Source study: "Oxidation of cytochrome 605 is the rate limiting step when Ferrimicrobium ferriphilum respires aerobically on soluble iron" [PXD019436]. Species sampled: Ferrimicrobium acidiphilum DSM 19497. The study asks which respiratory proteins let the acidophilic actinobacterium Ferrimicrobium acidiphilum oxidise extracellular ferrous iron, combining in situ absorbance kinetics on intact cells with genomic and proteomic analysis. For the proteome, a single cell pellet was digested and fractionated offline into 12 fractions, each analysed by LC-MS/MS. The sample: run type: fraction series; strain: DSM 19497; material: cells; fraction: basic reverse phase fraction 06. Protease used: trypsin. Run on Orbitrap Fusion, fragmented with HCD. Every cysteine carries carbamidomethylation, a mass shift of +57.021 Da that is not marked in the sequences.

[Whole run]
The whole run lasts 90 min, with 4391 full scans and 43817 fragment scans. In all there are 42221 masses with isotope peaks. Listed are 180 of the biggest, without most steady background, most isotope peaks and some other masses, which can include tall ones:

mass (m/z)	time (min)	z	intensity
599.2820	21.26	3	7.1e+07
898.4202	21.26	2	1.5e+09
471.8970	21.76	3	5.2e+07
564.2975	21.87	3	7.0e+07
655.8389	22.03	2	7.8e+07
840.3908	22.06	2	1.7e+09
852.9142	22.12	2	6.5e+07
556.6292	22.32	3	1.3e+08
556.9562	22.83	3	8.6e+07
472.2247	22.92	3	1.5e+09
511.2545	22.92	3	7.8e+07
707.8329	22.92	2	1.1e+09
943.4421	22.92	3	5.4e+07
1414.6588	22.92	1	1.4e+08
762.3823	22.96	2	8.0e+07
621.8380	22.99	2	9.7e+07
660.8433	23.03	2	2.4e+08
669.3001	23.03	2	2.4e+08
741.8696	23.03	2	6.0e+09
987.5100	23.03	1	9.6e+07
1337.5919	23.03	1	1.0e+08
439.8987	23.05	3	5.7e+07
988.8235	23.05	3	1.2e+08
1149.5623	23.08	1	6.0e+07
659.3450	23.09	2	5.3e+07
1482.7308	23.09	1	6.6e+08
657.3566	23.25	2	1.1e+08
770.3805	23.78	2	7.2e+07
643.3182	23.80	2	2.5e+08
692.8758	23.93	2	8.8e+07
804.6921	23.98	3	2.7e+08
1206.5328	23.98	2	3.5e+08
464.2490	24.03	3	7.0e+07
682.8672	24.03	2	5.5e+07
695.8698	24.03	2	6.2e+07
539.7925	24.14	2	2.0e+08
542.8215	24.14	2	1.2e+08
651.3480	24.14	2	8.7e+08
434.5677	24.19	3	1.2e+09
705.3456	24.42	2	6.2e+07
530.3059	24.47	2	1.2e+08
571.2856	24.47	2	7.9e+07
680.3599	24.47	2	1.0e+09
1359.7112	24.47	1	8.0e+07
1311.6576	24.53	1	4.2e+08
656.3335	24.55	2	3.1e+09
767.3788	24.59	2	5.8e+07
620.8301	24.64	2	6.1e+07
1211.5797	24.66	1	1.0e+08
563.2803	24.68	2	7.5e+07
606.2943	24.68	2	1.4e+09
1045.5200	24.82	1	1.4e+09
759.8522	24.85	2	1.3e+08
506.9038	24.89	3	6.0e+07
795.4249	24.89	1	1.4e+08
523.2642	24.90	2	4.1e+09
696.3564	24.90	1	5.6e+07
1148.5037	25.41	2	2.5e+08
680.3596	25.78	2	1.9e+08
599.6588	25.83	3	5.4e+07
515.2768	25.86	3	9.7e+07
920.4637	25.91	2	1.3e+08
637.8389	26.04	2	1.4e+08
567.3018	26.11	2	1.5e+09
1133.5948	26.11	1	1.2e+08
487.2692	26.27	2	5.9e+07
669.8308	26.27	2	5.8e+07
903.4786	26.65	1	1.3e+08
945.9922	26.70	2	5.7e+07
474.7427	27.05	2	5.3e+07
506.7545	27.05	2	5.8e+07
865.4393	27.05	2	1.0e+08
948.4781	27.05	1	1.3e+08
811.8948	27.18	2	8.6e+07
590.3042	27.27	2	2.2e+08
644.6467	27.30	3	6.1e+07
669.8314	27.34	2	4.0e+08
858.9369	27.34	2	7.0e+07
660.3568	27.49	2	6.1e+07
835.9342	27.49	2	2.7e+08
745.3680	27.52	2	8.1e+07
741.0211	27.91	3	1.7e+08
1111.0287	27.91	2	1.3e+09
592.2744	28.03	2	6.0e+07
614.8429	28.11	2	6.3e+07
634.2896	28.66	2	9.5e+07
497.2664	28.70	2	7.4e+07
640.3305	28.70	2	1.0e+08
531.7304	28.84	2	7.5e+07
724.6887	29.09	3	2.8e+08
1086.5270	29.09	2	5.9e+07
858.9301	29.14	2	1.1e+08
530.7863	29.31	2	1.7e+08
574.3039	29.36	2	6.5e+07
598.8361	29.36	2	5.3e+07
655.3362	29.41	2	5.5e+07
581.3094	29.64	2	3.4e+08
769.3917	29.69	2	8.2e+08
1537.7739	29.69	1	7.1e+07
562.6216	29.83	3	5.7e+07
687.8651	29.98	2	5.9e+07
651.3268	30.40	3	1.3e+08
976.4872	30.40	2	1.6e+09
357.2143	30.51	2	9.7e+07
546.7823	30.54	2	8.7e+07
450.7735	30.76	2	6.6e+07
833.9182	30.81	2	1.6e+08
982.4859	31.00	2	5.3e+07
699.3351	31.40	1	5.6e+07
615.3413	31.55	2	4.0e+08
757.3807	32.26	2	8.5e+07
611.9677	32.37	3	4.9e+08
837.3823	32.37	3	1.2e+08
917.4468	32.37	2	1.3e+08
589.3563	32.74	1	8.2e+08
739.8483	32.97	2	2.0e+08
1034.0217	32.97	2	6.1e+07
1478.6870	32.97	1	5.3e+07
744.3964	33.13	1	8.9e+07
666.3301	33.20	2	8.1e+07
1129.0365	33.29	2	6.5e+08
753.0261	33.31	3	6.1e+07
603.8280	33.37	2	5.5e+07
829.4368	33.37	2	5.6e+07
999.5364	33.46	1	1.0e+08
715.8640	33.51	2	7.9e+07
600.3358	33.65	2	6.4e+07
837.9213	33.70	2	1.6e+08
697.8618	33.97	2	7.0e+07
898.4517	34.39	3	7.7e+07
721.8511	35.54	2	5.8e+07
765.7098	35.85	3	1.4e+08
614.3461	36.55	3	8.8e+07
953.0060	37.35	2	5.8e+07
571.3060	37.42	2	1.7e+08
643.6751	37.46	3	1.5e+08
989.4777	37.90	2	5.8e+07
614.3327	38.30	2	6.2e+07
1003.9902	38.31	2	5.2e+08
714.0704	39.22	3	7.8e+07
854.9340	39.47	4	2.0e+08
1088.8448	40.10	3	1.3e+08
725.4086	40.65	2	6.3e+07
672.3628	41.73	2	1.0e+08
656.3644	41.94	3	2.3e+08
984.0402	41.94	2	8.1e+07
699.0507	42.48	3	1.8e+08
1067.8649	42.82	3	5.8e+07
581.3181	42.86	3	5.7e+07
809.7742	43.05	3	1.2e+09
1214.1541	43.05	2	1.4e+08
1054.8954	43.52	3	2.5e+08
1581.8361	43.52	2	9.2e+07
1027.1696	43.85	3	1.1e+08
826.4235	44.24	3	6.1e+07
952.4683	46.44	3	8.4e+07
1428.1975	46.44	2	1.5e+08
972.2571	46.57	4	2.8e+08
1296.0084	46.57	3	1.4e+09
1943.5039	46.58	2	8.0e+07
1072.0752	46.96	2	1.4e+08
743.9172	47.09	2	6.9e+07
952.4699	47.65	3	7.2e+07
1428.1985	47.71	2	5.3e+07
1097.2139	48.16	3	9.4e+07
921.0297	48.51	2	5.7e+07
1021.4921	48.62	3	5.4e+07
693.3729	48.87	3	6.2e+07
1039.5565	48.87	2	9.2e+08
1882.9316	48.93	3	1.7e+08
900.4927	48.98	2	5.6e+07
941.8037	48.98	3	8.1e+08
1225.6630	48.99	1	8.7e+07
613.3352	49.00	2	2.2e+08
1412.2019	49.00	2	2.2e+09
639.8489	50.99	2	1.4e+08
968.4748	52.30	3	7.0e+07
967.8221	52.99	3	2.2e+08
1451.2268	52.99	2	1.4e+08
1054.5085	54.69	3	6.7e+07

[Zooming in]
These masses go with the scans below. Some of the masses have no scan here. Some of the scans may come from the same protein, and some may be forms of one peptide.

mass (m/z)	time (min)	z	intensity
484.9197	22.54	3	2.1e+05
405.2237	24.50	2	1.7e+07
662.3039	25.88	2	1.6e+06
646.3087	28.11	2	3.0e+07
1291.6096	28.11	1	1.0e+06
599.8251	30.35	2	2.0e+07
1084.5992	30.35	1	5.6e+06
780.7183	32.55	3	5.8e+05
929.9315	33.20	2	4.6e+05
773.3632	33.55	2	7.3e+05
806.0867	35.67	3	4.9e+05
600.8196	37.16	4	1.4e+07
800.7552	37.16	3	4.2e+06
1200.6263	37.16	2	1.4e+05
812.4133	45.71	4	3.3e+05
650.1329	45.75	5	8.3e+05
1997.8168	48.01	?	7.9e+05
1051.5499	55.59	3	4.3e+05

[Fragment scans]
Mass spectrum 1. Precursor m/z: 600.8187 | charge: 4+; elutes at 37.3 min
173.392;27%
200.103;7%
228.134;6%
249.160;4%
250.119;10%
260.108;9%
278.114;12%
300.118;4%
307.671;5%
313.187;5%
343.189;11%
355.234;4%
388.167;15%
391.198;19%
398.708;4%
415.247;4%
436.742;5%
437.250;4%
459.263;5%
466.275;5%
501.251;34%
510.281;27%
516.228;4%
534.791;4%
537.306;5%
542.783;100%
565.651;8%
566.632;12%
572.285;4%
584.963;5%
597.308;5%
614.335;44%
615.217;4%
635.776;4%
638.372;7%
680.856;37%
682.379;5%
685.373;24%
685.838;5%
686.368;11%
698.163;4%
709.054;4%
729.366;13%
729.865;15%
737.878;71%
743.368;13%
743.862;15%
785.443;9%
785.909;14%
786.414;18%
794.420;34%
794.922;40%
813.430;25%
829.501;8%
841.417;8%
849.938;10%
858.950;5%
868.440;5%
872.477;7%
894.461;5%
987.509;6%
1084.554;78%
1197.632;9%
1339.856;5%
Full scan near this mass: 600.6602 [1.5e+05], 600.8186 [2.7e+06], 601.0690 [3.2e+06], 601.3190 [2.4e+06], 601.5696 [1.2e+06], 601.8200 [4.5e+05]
Call: MQQLLAQLNYLPDSFKPTHR
Conf.: almost certain
From: L,D-transpeptidase catalytic domain (FEAC_15050, A0A0D8FTX7)
Assignments:
173.392;27% "?"
200.103;7% "internal AQ"
228.134;6% "internal LN"
249.160;4% "?"
250.119;10% "internal NY-CO"
260.108;9% "b2"
278.114;12% "internal NY"
300.118;4% "internal PDS"
307.671;5% "?"
313.187;5% "internal LAQ"
343.189;11% "?"
355.234;4% "internal QLL"
388.167;15% "b3"
391.198;19% "internal LNY"
398.708;4% "?"
415.247;4% "?"
436.742;5% "y7++"
437.250;4% "?"
459.263;5% "?"
466.275;5% "?"
501.251;34% "b4"
510.281;27% "y4"
516.228;4% "?"
534.791;4% "?"
537.306;5% "?"
542.783;100% "y9++"
565.651;8% "?"
566.632;12% "?"
572.285;4% "?"
584.963;5% "?"
597.308;5% "b5-NH3"
614.335;44% "b5"
615.217;4% "?"
635.776;4% "?"
638.372;7% "y5"
680.856;37% "y11++"
682.379;5% "?"
685.373;24% "b6"
685.838;5% "?"
686.368;11% "?"
698.163;4% "?"
709.054;4% "?"
729.366;13% "y12-NH3++"
729.865;15% "y12-NH3++ M+1"
737.878;71% "y12++"
743.368;13% "?"
743.862;15% "?"
785.443;9% "y6"
785.909;14% "y13-NH3++"
786.414;18% "y13-NH3++ M+1"
794.420;34% "y13++"
794.922;40% "y13++ M+1"
813.430;25% "b7"
829.501;8% "?"
841.417;8% "?"
849.938;10% "y14-NH3++"
858.950;5% "?"
868.440;5% "?"
872.477;7% "y7"
894.461;5% "?"
987.509;6% "y8"
1084.554;78% "y9"
1197.632;9% "y10"
1339.856;5% "?"

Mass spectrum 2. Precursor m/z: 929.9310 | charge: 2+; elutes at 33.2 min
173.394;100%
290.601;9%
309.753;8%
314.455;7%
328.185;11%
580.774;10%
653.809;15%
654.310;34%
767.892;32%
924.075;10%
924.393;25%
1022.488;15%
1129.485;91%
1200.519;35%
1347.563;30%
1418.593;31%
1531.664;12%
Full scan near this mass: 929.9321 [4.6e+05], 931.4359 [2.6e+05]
Call: EVVLAM(+15.99)APSSEDEYFR
Conf.: highly likely
From: Aspartyl/glutamyl-tRNA(Asn/Gln) amidotransferase subunit C (gatC, A0A0D8FX02)
Assignments:
173.394;100% "?"
290.601;9% "?"
309.753;8% "?"
314.455;7% "?"
328.185;11% "b3"
580.774;10% "?"
653.809;15% "?"
654.310;34% "?"
767.892;32% "?"
924.075;10% "?"
924.393;25% "?"
1022.488;15% "?"
1129.485;91% "y9"
1200.519;35% "y10"
1347.563;30% "y11"
1418.593;31% "y12"
1531.664;12% "y13"

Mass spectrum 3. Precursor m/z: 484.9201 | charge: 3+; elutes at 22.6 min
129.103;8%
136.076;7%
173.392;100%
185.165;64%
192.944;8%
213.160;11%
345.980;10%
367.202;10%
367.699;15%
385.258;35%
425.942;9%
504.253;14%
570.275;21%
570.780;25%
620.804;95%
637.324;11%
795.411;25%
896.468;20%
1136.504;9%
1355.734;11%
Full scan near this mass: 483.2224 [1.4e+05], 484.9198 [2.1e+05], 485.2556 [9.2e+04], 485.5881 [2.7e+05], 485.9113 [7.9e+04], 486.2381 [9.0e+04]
Call: LVTDQTSAHDPLR
Conf.: highly likely
From: Urocanate hydratase (hutU, A0A0D8FVF6)
Assignments:
129.103;8% "?"
136.076;7% "?"
173.392;100% "?"
185.165;64% "a2"
192.944;8% "?"
213.160;11% "b2"
345.980;10% "?"
367.202;10% "?"
367.699;15% "?"
385.258;35% "y3"
425.942;9% "?"
504.253;14% "y9-NH3++"
570.275;21% "y10++"
570.780;25% "y10++ M+1"
620.804;95% "y11++"
637.324;11% "?"
795.411;25% "y7"
896.468;20% "y8"
1136.504;9% "?"
1355.734;11% "?"

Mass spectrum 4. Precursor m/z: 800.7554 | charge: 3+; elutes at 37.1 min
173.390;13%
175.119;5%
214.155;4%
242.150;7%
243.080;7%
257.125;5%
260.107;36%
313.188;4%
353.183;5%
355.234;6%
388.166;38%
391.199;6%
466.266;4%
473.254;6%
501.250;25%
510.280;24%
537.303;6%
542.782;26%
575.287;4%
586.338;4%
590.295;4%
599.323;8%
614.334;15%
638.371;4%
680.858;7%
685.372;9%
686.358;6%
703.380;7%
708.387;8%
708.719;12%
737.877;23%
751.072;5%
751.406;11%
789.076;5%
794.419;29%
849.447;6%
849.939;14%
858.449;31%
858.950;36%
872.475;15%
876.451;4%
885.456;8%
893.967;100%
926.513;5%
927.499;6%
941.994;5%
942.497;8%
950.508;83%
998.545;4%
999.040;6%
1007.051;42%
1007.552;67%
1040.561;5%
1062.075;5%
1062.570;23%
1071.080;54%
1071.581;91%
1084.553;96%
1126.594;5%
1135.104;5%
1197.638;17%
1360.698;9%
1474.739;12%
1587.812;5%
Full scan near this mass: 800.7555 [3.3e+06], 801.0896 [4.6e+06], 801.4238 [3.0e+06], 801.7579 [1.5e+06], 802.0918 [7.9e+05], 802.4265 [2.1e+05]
The same neutral mass as scan 1, in a different charge state and at about the same time. Shared peaks include scan 1's y5, y7, y9, y9++, y10, y11++, y12++ and y13++.
Call: MQQLLAQLNYLPDSFKPTHR
Conf.: almost certain
From: L,D-transpeptidase catalytic domain (FEAC_15050, A0A0D8FTX7)
Assignments:
173.390;13% "?"
175.119;5% "y1"
214.155;4% "internal QL-CO"
242.150;7% "internal QL"
243.080;7% "b2-NH3"
257.125;5% "internal QQ"
260.107;36% "b2"
313.188;4% "internal LAQ"
353.183;5% "?"
355.234;6% "internal QLL"
388.166;38% "b3"
391.199;6% "internal LNY"
466.266;4% "?"
473.254;6% "a4"
501.250;25% "b4"
510.280;24% "y4"
537.303;6% "?"
542.782;26% "y9++"
575.287;4% "internal PDSFK"
586.338;4% "a5"
590.295;4% "?"
599.323;8% "y10++"
614.334;15% "b5"
638.371;4% "y5"
680.858;7% "y11++"
685.372;9% "b6"
686.358;6% "?"
703.380;7% "?"
708.387;8% "?"
708.719;12% "?"
737.877;23% "y12++"
751.072;5% "?"
751.406;11% "?"
789.076;5% "?"
794.419;29% "y13++"
849.447;6% "y14-H2O++"
849.939;14% "y14-NH3++"
858.449;31% "y14++"
858.950;36% "y14++ M+1"
872.475;15% "y7"
876.451;4% "?"
885.456;8% "y15-NH3++"
893.967;100% "y15++"
926.513;5% "b8"
927.499;6% "?"
941.994;5% "y16-NH3++"
942.497;8% "y16-NH3++ M+1"
950.508;83% "y16++"
998.545;4% "y17-NH3++"
999.040;6% "y17-NH3++ M+1"
1007.051;42% "y17++"
1007.552;67% "y17++ M+1"
1040.561;5% "b9"
1062.075;5% "y18-H2O++"
1062.570;23% "y18-NH3++"
1071.080;54% "y18++"
1071.581;91% "y18++ M+1"
1084.553;96% "y9"
1126.594;5% "y19-NH3++"
1135.104;5% "y19++"
1197.638;17% "y10"
1360.698;9% "y11"
1474.739;12% "y12"
1587.812;5% "?"

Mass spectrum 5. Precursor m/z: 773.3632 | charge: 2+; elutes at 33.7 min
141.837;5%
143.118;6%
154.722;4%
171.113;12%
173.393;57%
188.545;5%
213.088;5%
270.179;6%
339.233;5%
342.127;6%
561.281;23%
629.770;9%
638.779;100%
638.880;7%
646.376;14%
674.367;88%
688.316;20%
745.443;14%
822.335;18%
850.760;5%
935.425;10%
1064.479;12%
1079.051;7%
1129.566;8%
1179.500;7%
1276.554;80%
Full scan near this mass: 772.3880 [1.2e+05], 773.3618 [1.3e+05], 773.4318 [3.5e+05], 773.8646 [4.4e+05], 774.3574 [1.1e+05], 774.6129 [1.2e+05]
Call: GIVPDELNEDW(+31.99)AR
Conf.: more likely than not
From: Phosphomannomutase/phosphoglucomutase (algC, A0A0D8FVV0), if the peptide is right
Assignments:
141.837;5% "?"
143.118;6% "a2"
154.722;4% "?"
171.113;12% "b2"
173.393;57% "?"
188.545;5% "?"
213.088;5% "internal PD"
270.179;6% "b3"
339.233;5% "?"
342.127;6% "?"
561.281;23% "?"
629.770;9% "y10-H2O++"
638.779;100% "y10++"
638.880;7% "?"
646.376;14% "?"
674.367;88% "?"
688.316;20% "y11++"
745.443;14% "?"
822.335;18% "y6"
850.760;5% "?"
935.425;10% "y7"
1064.479;12% "y8"
1079.051;7% "?"
1129.566;8% "?"
1179.500;7% "y9"
1276.554;80% "y10"

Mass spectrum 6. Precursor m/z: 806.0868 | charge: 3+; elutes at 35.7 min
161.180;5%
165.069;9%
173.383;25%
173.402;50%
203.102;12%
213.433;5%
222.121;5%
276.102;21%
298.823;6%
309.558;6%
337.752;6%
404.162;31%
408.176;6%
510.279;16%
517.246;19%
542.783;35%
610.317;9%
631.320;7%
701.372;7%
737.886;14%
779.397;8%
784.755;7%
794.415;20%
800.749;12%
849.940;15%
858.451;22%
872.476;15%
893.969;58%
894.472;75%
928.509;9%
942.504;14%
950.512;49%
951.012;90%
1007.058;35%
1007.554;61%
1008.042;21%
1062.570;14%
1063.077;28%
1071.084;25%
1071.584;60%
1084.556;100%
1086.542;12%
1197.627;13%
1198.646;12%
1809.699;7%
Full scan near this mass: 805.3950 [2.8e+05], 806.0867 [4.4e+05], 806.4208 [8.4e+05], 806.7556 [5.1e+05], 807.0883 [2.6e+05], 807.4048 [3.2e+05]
Relative to scan 1, the neutral mass is about 15.99 Da heavier. The peaks in common include that scan's y4, y7, y9, y9++ and y13++. Shifted by that mass: scan 1's b2 to 276.102, b3 to 404.162, b4 to 517.246, b6 to 701.372.
Call: M(+15.99)QQLLAQLNYLPDSFKPTHR
Conf.: almost certain
From: L,D-transpeptidase catalytic domain (FEAC_15050, A0A0D8FTX7)
Assignments:
161.180;5% "?"
165.069;9% "?"
173.383;25% "?"
173.402;50% "?"
203.102;12% "?"
213.433;5% "?"
222.121;5% "?"
276.102;21% "b2"
298.823;6% "?"
309.558;6% "?"
337.752;6% "?"
404.162;31% "b3"
408.176;6% "?"
510.279;16% "y4"
517.246;19% "b4"
542.783;35% "y9++"
610.317;9% "?"
631.320;7% "?"
701.372;7% "b6"
737.886;14% "?"
779.397;8% "?"
784.755;7% "precursor-CH4SO+++"
794.415;20% "y13++"
800.749;12% "?"
849.940;15% "y14-NH3++"
858.451;22% "y14++"
872.476;15% "y7"
893.969;58% "y15++"
894.472;75% "y15++ M+1"
928.509;9% "?"
942.504;14% "b8"
950.512;49% "y16++"
951.012;90% "y16++ M+1"
1007.058;35% "y17++"
1007.554;61% "y17++ M+1"
1008.042;21% "?"
1062.570;14% "y18-NH3++"
1063.077;28% "y18-NH3++ M+1"
1071.084;25% "y18++"
1071.584;60% "y18++ M+1"
1084.556;100% "y9"
1086.542;12% "?"
1197.627;13% "?"
1198.646;12% "?"
1809.699;7% "?"

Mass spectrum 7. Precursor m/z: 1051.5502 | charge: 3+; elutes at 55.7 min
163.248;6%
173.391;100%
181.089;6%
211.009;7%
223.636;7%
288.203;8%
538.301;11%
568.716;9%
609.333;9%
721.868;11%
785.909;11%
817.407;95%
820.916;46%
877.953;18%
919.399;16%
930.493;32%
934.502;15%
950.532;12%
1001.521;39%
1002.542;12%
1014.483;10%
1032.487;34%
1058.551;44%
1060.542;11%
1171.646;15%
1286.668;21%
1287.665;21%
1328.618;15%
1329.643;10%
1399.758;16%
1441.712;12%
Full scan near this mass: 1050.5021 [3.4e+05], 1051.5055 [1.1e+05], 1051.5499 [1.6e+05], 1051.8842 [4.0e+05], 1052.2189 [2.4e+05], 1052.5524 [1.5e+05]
Call: LLMGGSMNDLPAQIQALIDLGALPTDTDIR
Conf.: highly likely
From: ABC1 atypical kinase-like domain-containing protein (ubiB1, A0A0D8FSK2)
Assignments:
163.248;6% "?"
173.391;100% "?"
181.089;6% "?"
211.009;7% "?"
223.636;7% "?"
288.203;8% "y2"
538.301;11% "internal PAQIQ"
568.716;9% "?"
609.333;9% "internal PAQIQA"
721.868;11% "?"
785.909;11% "?"
817.407;95% "y7"
820.916;46% "?"
877.953;18% "?"
919.399;16% "b9"
930.493;32% "y8"
934.502;15% "?"
950.532;12% "?"
1001.521;39% "y9"
1002.542;12% "?"
1014.483;10% "b10-H2O"
1032.487;34% "b10"
1058.551;44% "y10"
1060.542;11% "?"
1171.646;15% "y11"
1286.668;21% "y12"
1287.665;21% "y12 M+1"
1328.618;15% "b13"
1329.643;10% "?"
1399.758;16% "y13"
1441.712;12% "b14"

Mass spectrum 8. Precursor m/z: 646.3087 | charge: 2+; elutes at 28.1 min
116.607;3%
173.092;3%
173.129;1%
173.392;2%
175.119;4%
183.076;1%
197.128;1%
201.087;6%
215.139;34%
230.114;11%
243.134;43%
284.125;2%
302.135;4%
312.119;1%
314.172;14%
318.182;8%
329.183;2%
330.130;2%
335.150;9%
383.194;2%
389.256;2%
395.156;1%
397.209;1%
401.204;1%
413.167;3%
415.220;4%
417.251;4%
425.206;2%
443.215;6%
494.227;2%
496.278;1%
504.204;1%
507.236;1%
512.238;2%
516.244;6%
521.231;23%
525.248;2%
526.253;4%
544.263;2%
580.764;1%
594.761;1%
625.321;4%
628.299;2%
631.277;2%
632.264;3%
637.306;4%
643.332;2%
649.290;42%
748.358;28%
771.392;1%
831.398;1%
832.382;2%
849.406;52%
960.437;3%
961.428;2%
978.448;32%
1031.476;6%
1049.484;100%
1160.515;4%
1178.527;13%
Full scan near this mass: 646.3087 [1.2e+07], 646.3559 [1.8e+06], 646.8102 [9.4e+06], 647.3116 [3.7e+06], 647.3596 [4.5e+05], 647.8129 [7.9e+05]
Call: LEAETVQWCR
Conf.: almost certain
From: 1,4-dihydroxy-2-naphthoyl-CoA synthase (menB1, A0A0D8FU93)
Assignments:
116.607;3% "?"
173.092;3% "internal EA-CO"
173.129;1% "?"
173.392;2% "?"
175.119;4% "y1"
183.076;1% "internal EA-H2O"
197.128;1% "?"
201.087;6% "internal EA"
215.139;34% "a2"
230.114;11% "?"
243.134;43% "b2"
284.125;2% "internal AET-H2O"
302.135;4% "internal AET"
312.119;1% "internal EAE-H2O"
314.172;14% "b3"
318.182;8% "?"
329.183;2% "internal TVQ"
330.130;2% "internal EAE"
335.150;9% "y2"
383.194;2% "?"
389.256;2% "?"
395.156;1% "?"
397.209;1% "?"
401.204;1% "internal AETV"
413.167;3% "?"
415.220;4% "a4"
417.251;4% "?"
425.206;2% "y6++"
443.215;6% "b4"
494.227;2% "?"
496.278;1% "?"
504.204;1% "y3-NH3"
507.236;1% "?"
512.238;2% "?"
516.244;6% "y8-H2O++"
521.231;23% "y3"
525.248;2% "y8++"
526.253;4% "b5-H2O"
544.263;2% "b5"
580.764;1% "y9-H2O++"
594.761;1% "?"
625.321;4% "b6-H2O"
628.299;2% "?"
631.277;2% "y4-H2O"
632.264;3% "y4-NH3"
637.306;4% "precursor-H2O++"
643.332;2% "b6"
649.290;42% "y4"
748.358;28% "y5"
771.392;1% "b7"
831.398;1% "y6-H2O"
832.382;2% "y6-NH3"
849.406;52% "y6"
960.437;3% "y7-H2O"
961.428;2% "y7-NH3"
978.448;32% "y7"
1031.476;6% "y8-H2O"
1049.484;100% "y8"
1160.515;4% "y9-H2O"
1178.527;13% "y9"

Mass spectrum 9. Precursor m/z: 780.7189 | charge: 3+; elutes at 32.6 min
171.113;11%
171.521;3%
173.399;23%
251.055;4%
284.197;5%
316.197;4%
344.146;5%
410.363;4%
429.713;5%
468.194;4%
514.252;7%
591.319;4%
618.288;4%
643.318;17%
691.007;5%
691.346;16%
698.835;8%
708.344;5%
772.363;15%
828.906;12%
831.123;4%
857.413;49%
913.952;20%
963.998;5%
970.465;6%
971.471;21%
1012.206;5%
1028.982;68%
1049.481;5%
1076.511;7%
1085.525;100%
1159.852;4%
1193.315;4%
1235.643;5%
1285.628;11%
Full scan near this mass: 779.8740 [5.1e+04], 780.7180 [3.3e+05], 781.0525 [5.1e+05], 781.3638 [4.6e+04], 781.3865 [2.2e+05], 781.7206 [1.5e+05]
Call: AVIDDLGLEEPSKDPTQMRPE
Conf.: almost certain
From: ABC1 atypical kinase-like domain-containing protein (ubiB1, A0A0D8FSK2)
Assignments:
171.113;11% "b2"
171.521;3% "?"
173.399;23% "?"
251.055;4% "?"
284.197;5% "b3"
316.197;4% "?"
344.146;5% "internal IDD"
410.363;4% "?"
429.713;5% "y7++"
468.194;4% "?"
514.252;7% "b5"
591.319;4% "?"
618.288;4% "?"
643.318;17% "y11++"
691.007;5% "?"
691.346;16% "?"
698.835;8% "y12-H2O++"
708.344;5% "?"
772.363;15% "y13++"
828.906;12% "y14++"
831.123;4% "?"
857.413;49% "y15++"
913.952;20% "y16++"
963.998;5% "?"
970.465;6% "b18++"
971.471;21% "y17++"
1012.206;5% "?"
1028.982;68% "y18++"
1049.481;5% "?"
1076.511;7% "y19-H2O++"
1085.525;100% "y19++"
1159.852;4% "?"
1193.315;4% "?"
1235.643;5% "?"
1285.628;11% "y11"

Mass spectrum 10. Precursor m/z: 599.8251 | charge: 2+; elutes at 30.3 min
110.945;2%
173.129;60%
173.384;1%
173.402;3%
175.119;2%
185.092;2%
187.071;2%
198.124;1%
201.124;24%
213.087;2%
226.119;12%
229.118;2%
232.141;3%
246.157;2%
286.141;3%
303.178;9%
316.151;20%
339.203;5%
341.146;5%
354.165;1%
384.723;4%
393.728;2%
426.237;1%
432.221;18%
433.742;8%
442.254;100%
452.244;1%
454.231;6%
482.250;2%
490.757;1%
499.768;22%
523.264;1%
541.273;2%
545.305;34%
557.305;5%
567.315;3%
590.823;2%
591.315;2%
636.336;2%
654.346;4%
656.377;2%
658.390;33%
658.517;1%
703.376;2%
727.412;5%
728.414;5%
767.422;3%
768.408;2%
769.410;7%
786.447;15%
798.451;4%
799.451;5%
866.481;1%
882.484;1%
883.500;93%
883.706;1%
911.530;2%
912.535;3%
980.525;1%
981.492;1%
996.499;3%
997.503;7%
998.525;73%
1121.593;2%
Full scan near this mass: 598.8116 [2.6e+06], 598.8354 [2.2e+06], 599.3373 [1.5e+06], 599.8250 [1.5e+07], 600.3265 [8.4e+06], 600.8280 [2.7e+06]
Call: SIDPQLLEAGR
Conf.: almost certain
From: Putative aliphatic sulfonates transport permease protein SsuC (ssuC, A0A0D8FUH1)
Assignments:
110.945;2% "?"
173.129;60% "a2"
173.384;1% "?"
173.402;3% "?"
175.119;2% "y1"
185.092;2% "internal DP-CO"
187.071;2% "?"
198.124;1% "internal PQ-CO"
201.124;24% "b2"
213.087;2% "internal DP"
226.119;12% "internal PQ"
229.118;2% "internal ID"
232.141;3% "y2"
246.157;2% "?"
286.141;3% "?"
303.178;9% "y3"
316.151;20% "b3"
339.203;5% "internal PQL"
341.146;5% "internal DPQ"
354.165;1% "?"
384.723;4% "y7-H2O++"
393.728;2% "y7++"
426.237;1% "?"
432.221;18% "y4"
433.742;8% "y8-NH3++"
442.254;100% "y8++"
452.244;1% "?"
454.231;6% "internal IDPQ"
482.250;2% "?"
490.757;1% "y9-H2O++"
499.768;22% "y9++"
523.264;1% "?"
541.273;2% "?"
545.305;34% "y5"
557.305;5% "?"
567.315;3% "?"
590.823;2% "precursor-H2O++"
591.315;2% "precursor-NH3++"
636.336;2% "b6-H2O"
654.346;4% "b6"
656.377;2% "?"
658.390;33% "y6"
658.517;1% "?"
703.376;2% "?"
727.412;5% "?"
728.414;5% "?"
767.422;3% "?"
768.408;2% "?"
769.410;7% "?"
786.447;15% "y7"
798.451;4% "?"
799.451;5% "?"
866.481;1% "y8-NH3"
882.484;1% "?"
883.500;93% "y8"
883.706;1% "?"
911.530;2% "?"
912.535;3% "?"
980.525;1% "y9-H2O"
981.492;1% "y9-NH3"
996.499;3% "?"
997.503;7% "?"
998.525;73% "y9"
1121.593;2% "?"

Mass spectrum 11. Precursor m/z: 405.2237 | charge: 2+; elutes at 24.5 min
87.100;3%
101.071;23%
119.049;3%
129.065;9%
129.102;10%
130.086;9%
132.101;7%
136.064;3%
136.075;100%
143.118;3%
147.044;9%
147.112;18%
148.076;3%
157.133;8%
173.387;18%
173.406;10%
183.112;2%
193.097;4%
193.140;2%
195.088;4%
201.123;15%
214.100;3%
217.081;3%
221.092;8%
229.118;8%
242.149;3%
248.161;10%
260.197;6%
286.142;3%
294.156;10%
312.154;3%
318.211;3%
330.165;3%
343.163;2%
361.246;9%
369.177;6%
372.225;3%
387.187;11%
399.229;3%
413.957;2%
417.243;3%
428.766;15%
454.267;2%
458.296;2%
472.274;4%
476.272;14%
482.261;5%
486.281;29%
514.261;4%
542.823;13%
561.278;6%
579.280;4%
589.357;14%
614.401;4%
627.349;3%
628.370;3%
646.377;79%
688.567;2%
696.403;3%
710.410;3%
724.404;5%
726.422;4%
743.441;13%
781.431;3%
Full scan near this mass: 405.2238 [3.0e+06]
Call: YGIDTIK
Conf.: almost certain
From: Molybdopterin synthase catalytic subunit 1 (moaE1, A0A0D8FUN6)
Assignments:
87.100;3% "?"
101.071;23% "?"
119.049;3% "?"
129.065;9% "?"
129.102;10% "y1-H2O"
130.086;9% "y1-NH3"
132.101;7% "?"
136.064;3% "?"
136.075;100% "imm Y"
143.118;3% "?"
147.044;9% "?"
147.112;18% "y1"
148.076;3% "?"
157.133;8% "?"
173.387;18% "?"
173.406;10% "?"
183.112;2% "?"
193.097;4% "a2"
193.140;2% "?"
195.088;4% "?"
201.123;15% "internal ID-CO"
214.100;3% "?"
217.081;3% "internal DT"
221.092;8% "b2"
229.118;8% "internal ID"
242.149;3% "?"
248.161;10% "?"
260.197;6% "y2"
286.142;3% "internal GID"
294.156;10% "?"
312.154;3% "internal IDT-H2O"
318.211;3% "?"
330.165;3% "internal IDT"
343.163;2% "?"
361.246;9% "y3"
369.177;6% "?"
372.225;3% "?"
387.187;11% "internal GIDT"
399.229;3% "?"
413.957;2% "?"
417.243;3% "?"
428.766;15% "?"
454.267;2% "?"
458.296;2% "?"
472.274;4% "?"
476.272;14% "y4"
482.261;5% "?"
486.281;29% "?"
514.261;4% "?"
542.823;13% "?"
561.278;6% "?"
579.280;4% "?"
589.357;14% "y5"
614.401;4% "?"
627.349;3% "?"
628.370;3% "y6-H2O"
646.377;79% "y6"
688.567;2% "?"
696.403;3% "?"
710.410;3% "?"
724.404;5% "?"
726.422;4% "?"
743.441;13% "?"
781.431;3% "?"

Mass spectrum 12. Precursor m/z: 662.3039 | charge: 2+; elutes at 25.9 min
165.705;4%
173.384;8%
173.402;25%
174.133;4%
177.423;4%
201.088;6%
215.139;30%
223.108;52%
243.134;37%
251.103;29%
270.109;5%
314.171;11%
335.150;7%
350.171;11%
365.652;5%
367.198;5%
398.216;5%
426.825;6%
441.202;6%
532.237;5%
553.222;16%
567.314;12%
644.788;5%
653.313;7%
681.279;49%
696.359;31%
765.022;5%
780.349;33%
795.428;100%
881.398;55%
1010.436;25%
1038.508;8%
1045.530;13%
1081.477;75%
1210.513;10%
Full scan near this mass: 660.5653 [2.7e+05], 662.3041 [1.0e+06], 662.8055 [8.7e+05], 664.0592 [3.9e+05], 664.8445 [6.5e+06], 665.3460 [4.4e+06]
Against scan 8, the neutral mass is about 31.99 Da heavier. The peaks in common include scan 8's b2, b3 and y2. Moved by the same mass, divided by the ion's charge: that scan's y3 to 553.222, y4 to 681.279, y5 to 780.349, y6 to 881.398, y6++ to 441.202.
Call: LEAETVQW(+31.99)CR
Conf.: highly likely
From: 1,4-dihydroxy-2-naphthoyl-CoA synthase (menB1, A0A0D8FU93)
Assignments:
165.705;4% "?"
173.384;8% "?"
173.402;25% "?"
174.133;4% "?"
177.423;4% "?"
201.088;6% "internal EA"
215.139;30% "a2"
223.108;52% "?"
243.134;37% "b2"
251.103;29% "?"
270.109;5% "?"
314.171;11% "b3"
335.150;7% "y2"
350.171;11% "?"
365.652;5% "?"
367.198;5% "?"
398.216;5% "?"
426.825;6% "?"
441.202;6% "y6++"
532.237;5% "y8-H2O++"
553.222;16% "y3"
567.314;12% "?"
644.788;5% "?"
653.313;7% "?"
681.279;49% "y4"
696.359;31% "?"
765.022;5% "?"
780.349;33% "y5"
795.428;100% "?"
881.398;55% "y6"
1010.436;25% "y7"
1038.508;8% "?"
1045.530;13% "?"
1081.477;75% "y8"
1210.513;10% "y9"

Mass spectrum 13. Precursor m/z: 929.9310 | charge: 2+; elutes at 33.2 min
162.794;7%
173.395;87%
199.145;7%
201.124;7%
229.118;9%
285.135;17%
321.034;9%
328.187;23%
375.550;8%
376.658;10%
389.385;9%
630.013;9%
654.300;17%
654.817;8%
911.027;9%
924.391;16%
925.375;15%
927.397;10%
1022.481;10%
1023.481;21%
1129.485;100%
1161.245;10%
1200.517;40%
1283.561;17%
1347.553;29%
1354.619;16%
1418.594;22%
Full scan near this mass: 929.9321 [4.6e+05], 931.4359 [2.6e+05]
Same precursor as scan 2 and at about the same time. Shared peaks include scan 2's b3, y9, y10, y11 and y12.
Call: EVVLAM(+15.99)APSSEDEYFR
Conf.: highly likely
From: Aspartyl/glutamyl-tRNA(Asn/Gln) amidotransferase subunit C (gatC, A0A0D8FX02)
Assignments:
162.794;7% "?"
173.395;87% "?"
199.145;7% "internal VV"
201.124;7% "a2"
229.118;9% "b2"
285.135;17% "?"
321.034;9% "?"
328.187;23% "b3"
375.550;8% "?"
376.658;10% "?"
389.385;9% "?"
630.013;9% "?"
654.300;17% "?"
654.817;8% "?"
911.027;9% "?"
924.391;16% "?"
925.375;15% "?"
927.397;10% "?"
1022.481;10% "?"
1023.481;21% "?"
1129.485;100% "y9"
1161.245;10% "?"
1200.517;40% "y10"
1283.561;17% "y11-CH4SO"
1347.553;29% "y11"
1354.619;16% "?"
1418.594;22% "y12"

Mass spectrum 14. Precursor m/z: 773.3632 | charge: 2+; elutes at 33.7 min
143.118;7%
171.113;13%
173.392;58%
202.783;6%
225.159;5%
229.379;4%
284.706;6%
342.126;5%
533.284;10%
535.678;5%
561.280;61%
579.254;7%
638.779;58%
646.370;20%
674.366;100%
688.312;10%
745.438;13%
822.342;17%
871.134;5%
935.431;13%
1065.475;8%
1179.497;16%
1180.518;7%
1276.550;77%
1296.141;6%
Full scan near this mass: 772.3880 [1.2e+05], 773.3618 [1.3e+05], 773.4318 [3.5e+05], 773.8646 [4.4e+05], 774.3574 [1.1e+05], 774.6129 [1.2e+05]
Call: GIVPDELNEDW(+31.99)AR
Conf.: highly likely
From: Phosphomannomutase/phosphoglucomutase (algC, A0A0D8FVV0)
Assignments:
143.118;7% "a2"
171.113;13% "b2"
173.392;58% "?"
202.783;6% "?"
225.159;5% "?"
229.379;4% "?"
284.706;6% "?"
342.126;5% "?"
533.284;10% "?"
535.678;5% "?"
561.280;61% "?"
579.254;7% "y4"
638.779;58% "y10++"
646.370;20% "?"
674.366;100% "?"
688.312;10% "y11++"
745.438;13% "?"
822.342;17% "y6"
871.134;5% "?"
935.431;13% "y7"
1065.475;8% "b10-NH3"
1179.497;16% "y9"
1180.518;7% "?"
1276.550;77% "y10"
1296.141;6% "?"

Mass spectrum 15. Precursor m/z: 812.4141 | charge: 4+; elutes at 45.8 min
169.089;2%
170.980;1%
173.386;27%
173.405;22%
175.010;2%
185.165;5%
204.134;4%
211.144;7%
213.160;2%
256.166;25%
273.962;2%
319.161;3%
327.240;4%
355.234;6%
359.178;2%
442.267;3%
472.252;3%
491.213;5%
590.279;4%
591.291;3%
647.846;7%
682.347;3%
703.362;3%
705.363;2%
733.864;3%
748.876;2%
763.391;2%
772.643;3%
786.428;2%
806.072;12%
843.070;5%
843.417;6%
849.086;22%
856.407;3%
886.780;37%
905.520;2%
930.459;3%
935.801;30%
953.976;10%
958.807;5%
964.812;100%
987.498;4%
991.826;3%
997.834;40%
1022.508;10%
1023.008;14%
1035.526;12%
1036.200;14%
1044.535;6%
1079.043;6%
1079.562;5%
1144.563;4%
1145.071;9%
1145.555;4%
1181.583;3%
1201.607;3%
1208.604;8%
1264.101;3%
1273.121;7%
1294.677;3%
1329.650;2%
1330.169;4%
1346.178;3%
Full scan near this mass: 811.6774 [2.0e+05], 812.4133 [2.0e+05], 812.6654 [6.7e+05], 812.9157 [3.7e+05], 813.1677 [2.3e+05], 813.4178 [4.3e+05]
Call: AALVSFLEGAMLHGVFHGDLHGGNLLVGDDGK
Conf.: almost certain
From: ABC1 atypical kinase-like domain-containing protein (ubiB1, A0A0D8FSK2)
Assignments:
169.089;2% "?"
170.980;1% "?"
173.386;27% "?"
173.405;22% "?"
175.010;2% "?"
185.165;5% "internal LV-CO"
204.134;4% "y2"
211.144;7% "?"
213.160;2% "internal LV"
256.166;25% "b3"
273.962;2% "?"
319.161;3% "y3"
327.240;4% "a4"
355.234;6% "b4"
359.178;2% "?"
442.267;3% "b5"
472.252;3% "?"
491.213;5% "y5"
590.279;4% "y6"
591.291;3% "y12++"
647.846;7% "y13++"
682.347;3% "?"
703.362;3% "y7"
705.363;2% "y14++"
733.864;3% "y15++"
748.876;2% "?"
763.391;2% "y22+++"
772.643;3% "?"
786.428;2% "?"
806.072;12% "y24+++"
843.070;5% "?"
843.417;6% "?"
849.086;22% "y25+++"
856.407;3% "?"
886.780;37% "y26+++"
905.520;2% "?"
930.459;3% "?"
935.801;30% "y27+++"
953.976;10% "y19++"
958.807;5% "?"
964.812;100% "y28+++"
987.498;4% "y10"
991.826;3% "?"
997.834;40% "y29+++"
1022.508;10% "y20++"
1023.008;14% "y20++ M+1"
1035.526;12% "y30+++"
1036.200;14% "?"
1044.535;6% "y11"
1079.043;6% "y21++"
1079.562;5% "?"
1144.563;4% "y22++"
1145.071;9% "y22++ M+1"
1145.555;4% "?"
1181.583;3% "y12"
1201.607;3% "?"
1208.604;8% "y24++"
1264.101;3% "y25-H2O++"
1273.121;7% "y25++"
1294.677;3% "y13"
1329.650;2% "y26++"
1330.169;4% "?"
1346.178;3% "?"

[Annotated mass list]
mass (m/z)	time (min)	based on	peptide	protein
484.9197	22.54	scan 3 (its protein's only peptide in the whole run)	LVTDQTSAHDPLR	hutU (rests on one peptide)
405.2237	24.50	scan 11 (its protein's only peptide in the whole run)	YGIDTIK	moaE1 (rests on one peptide)
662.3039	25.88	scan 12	LEAETVQW(+31.99)CR	menB1
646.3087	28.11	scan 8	LEAETVQWCR	menB1
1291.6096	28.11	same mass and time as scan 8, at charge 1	LEAETVQWCR	menB1
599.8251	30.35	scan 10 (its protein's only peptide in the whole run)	SIDPQLLEAGR	ssuC (rests on one peptide)
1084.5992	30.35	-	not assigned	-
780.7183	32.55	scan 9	AVIDDLGLEEPSKDPTQMRPE	ubiB1
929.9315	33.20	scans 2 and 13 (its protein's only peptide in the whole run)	EVVLAM(+15.99)APSSEDEYFR	gatC (rests on one peptide)
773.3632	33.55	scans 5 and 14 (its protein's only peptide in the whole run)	GIVPDELNEDW(+31.99)AR	algC (rests on one peptide)
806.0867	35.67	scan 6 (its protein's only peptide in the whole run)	M(+15.99)QQLLAQLNYLPDSFKPTHR	L,D-transpeptidase catalytic domain (A0A0D8FTX7) (rests on one peptide)
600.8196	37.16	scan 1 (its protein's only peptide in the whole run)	MQQLLAQLNYLPDSFKPTHR	L,D-transpeptidase catalytic domain (A0A0D8FTX7) (rests on one peptide)
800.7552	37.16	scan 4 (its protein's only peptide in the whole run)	MQQLLAQLNYLPDSFKPTHR	L,D-transpeptidase catalytic domain (A0A0D8FTX7) (rests on one peptide)
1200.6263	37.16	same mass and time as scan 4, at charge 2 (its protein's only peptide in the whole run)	MQQLLAQLNYLPDSFKPTHR	L,D-transpeptidase catalytic domain (A0A0D8FTX7) (rests on one peptide)
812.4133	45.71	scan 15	AALVSFLEGAMLHGVFHGDLHGGNLLVGDDGK	ubiB1
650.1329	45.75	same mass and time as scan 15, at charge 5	AALVSFLEGAMLHGVFHGDLHGGNLLVGDDGK	ubiB1
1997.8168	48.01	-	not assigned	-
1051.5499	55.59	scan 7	LLMGGSMNDLPAQIQALIDLGALPTDTDIR	ubiB1

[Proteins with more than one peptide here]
- Scans 7, 9 and 15: 3 peptides of ABC1 atypical kinase-like domain-containing protein (ubiB1, A0A0D8FSK2). These scans cover residues 317-348 and 371-421 of its 542 residues.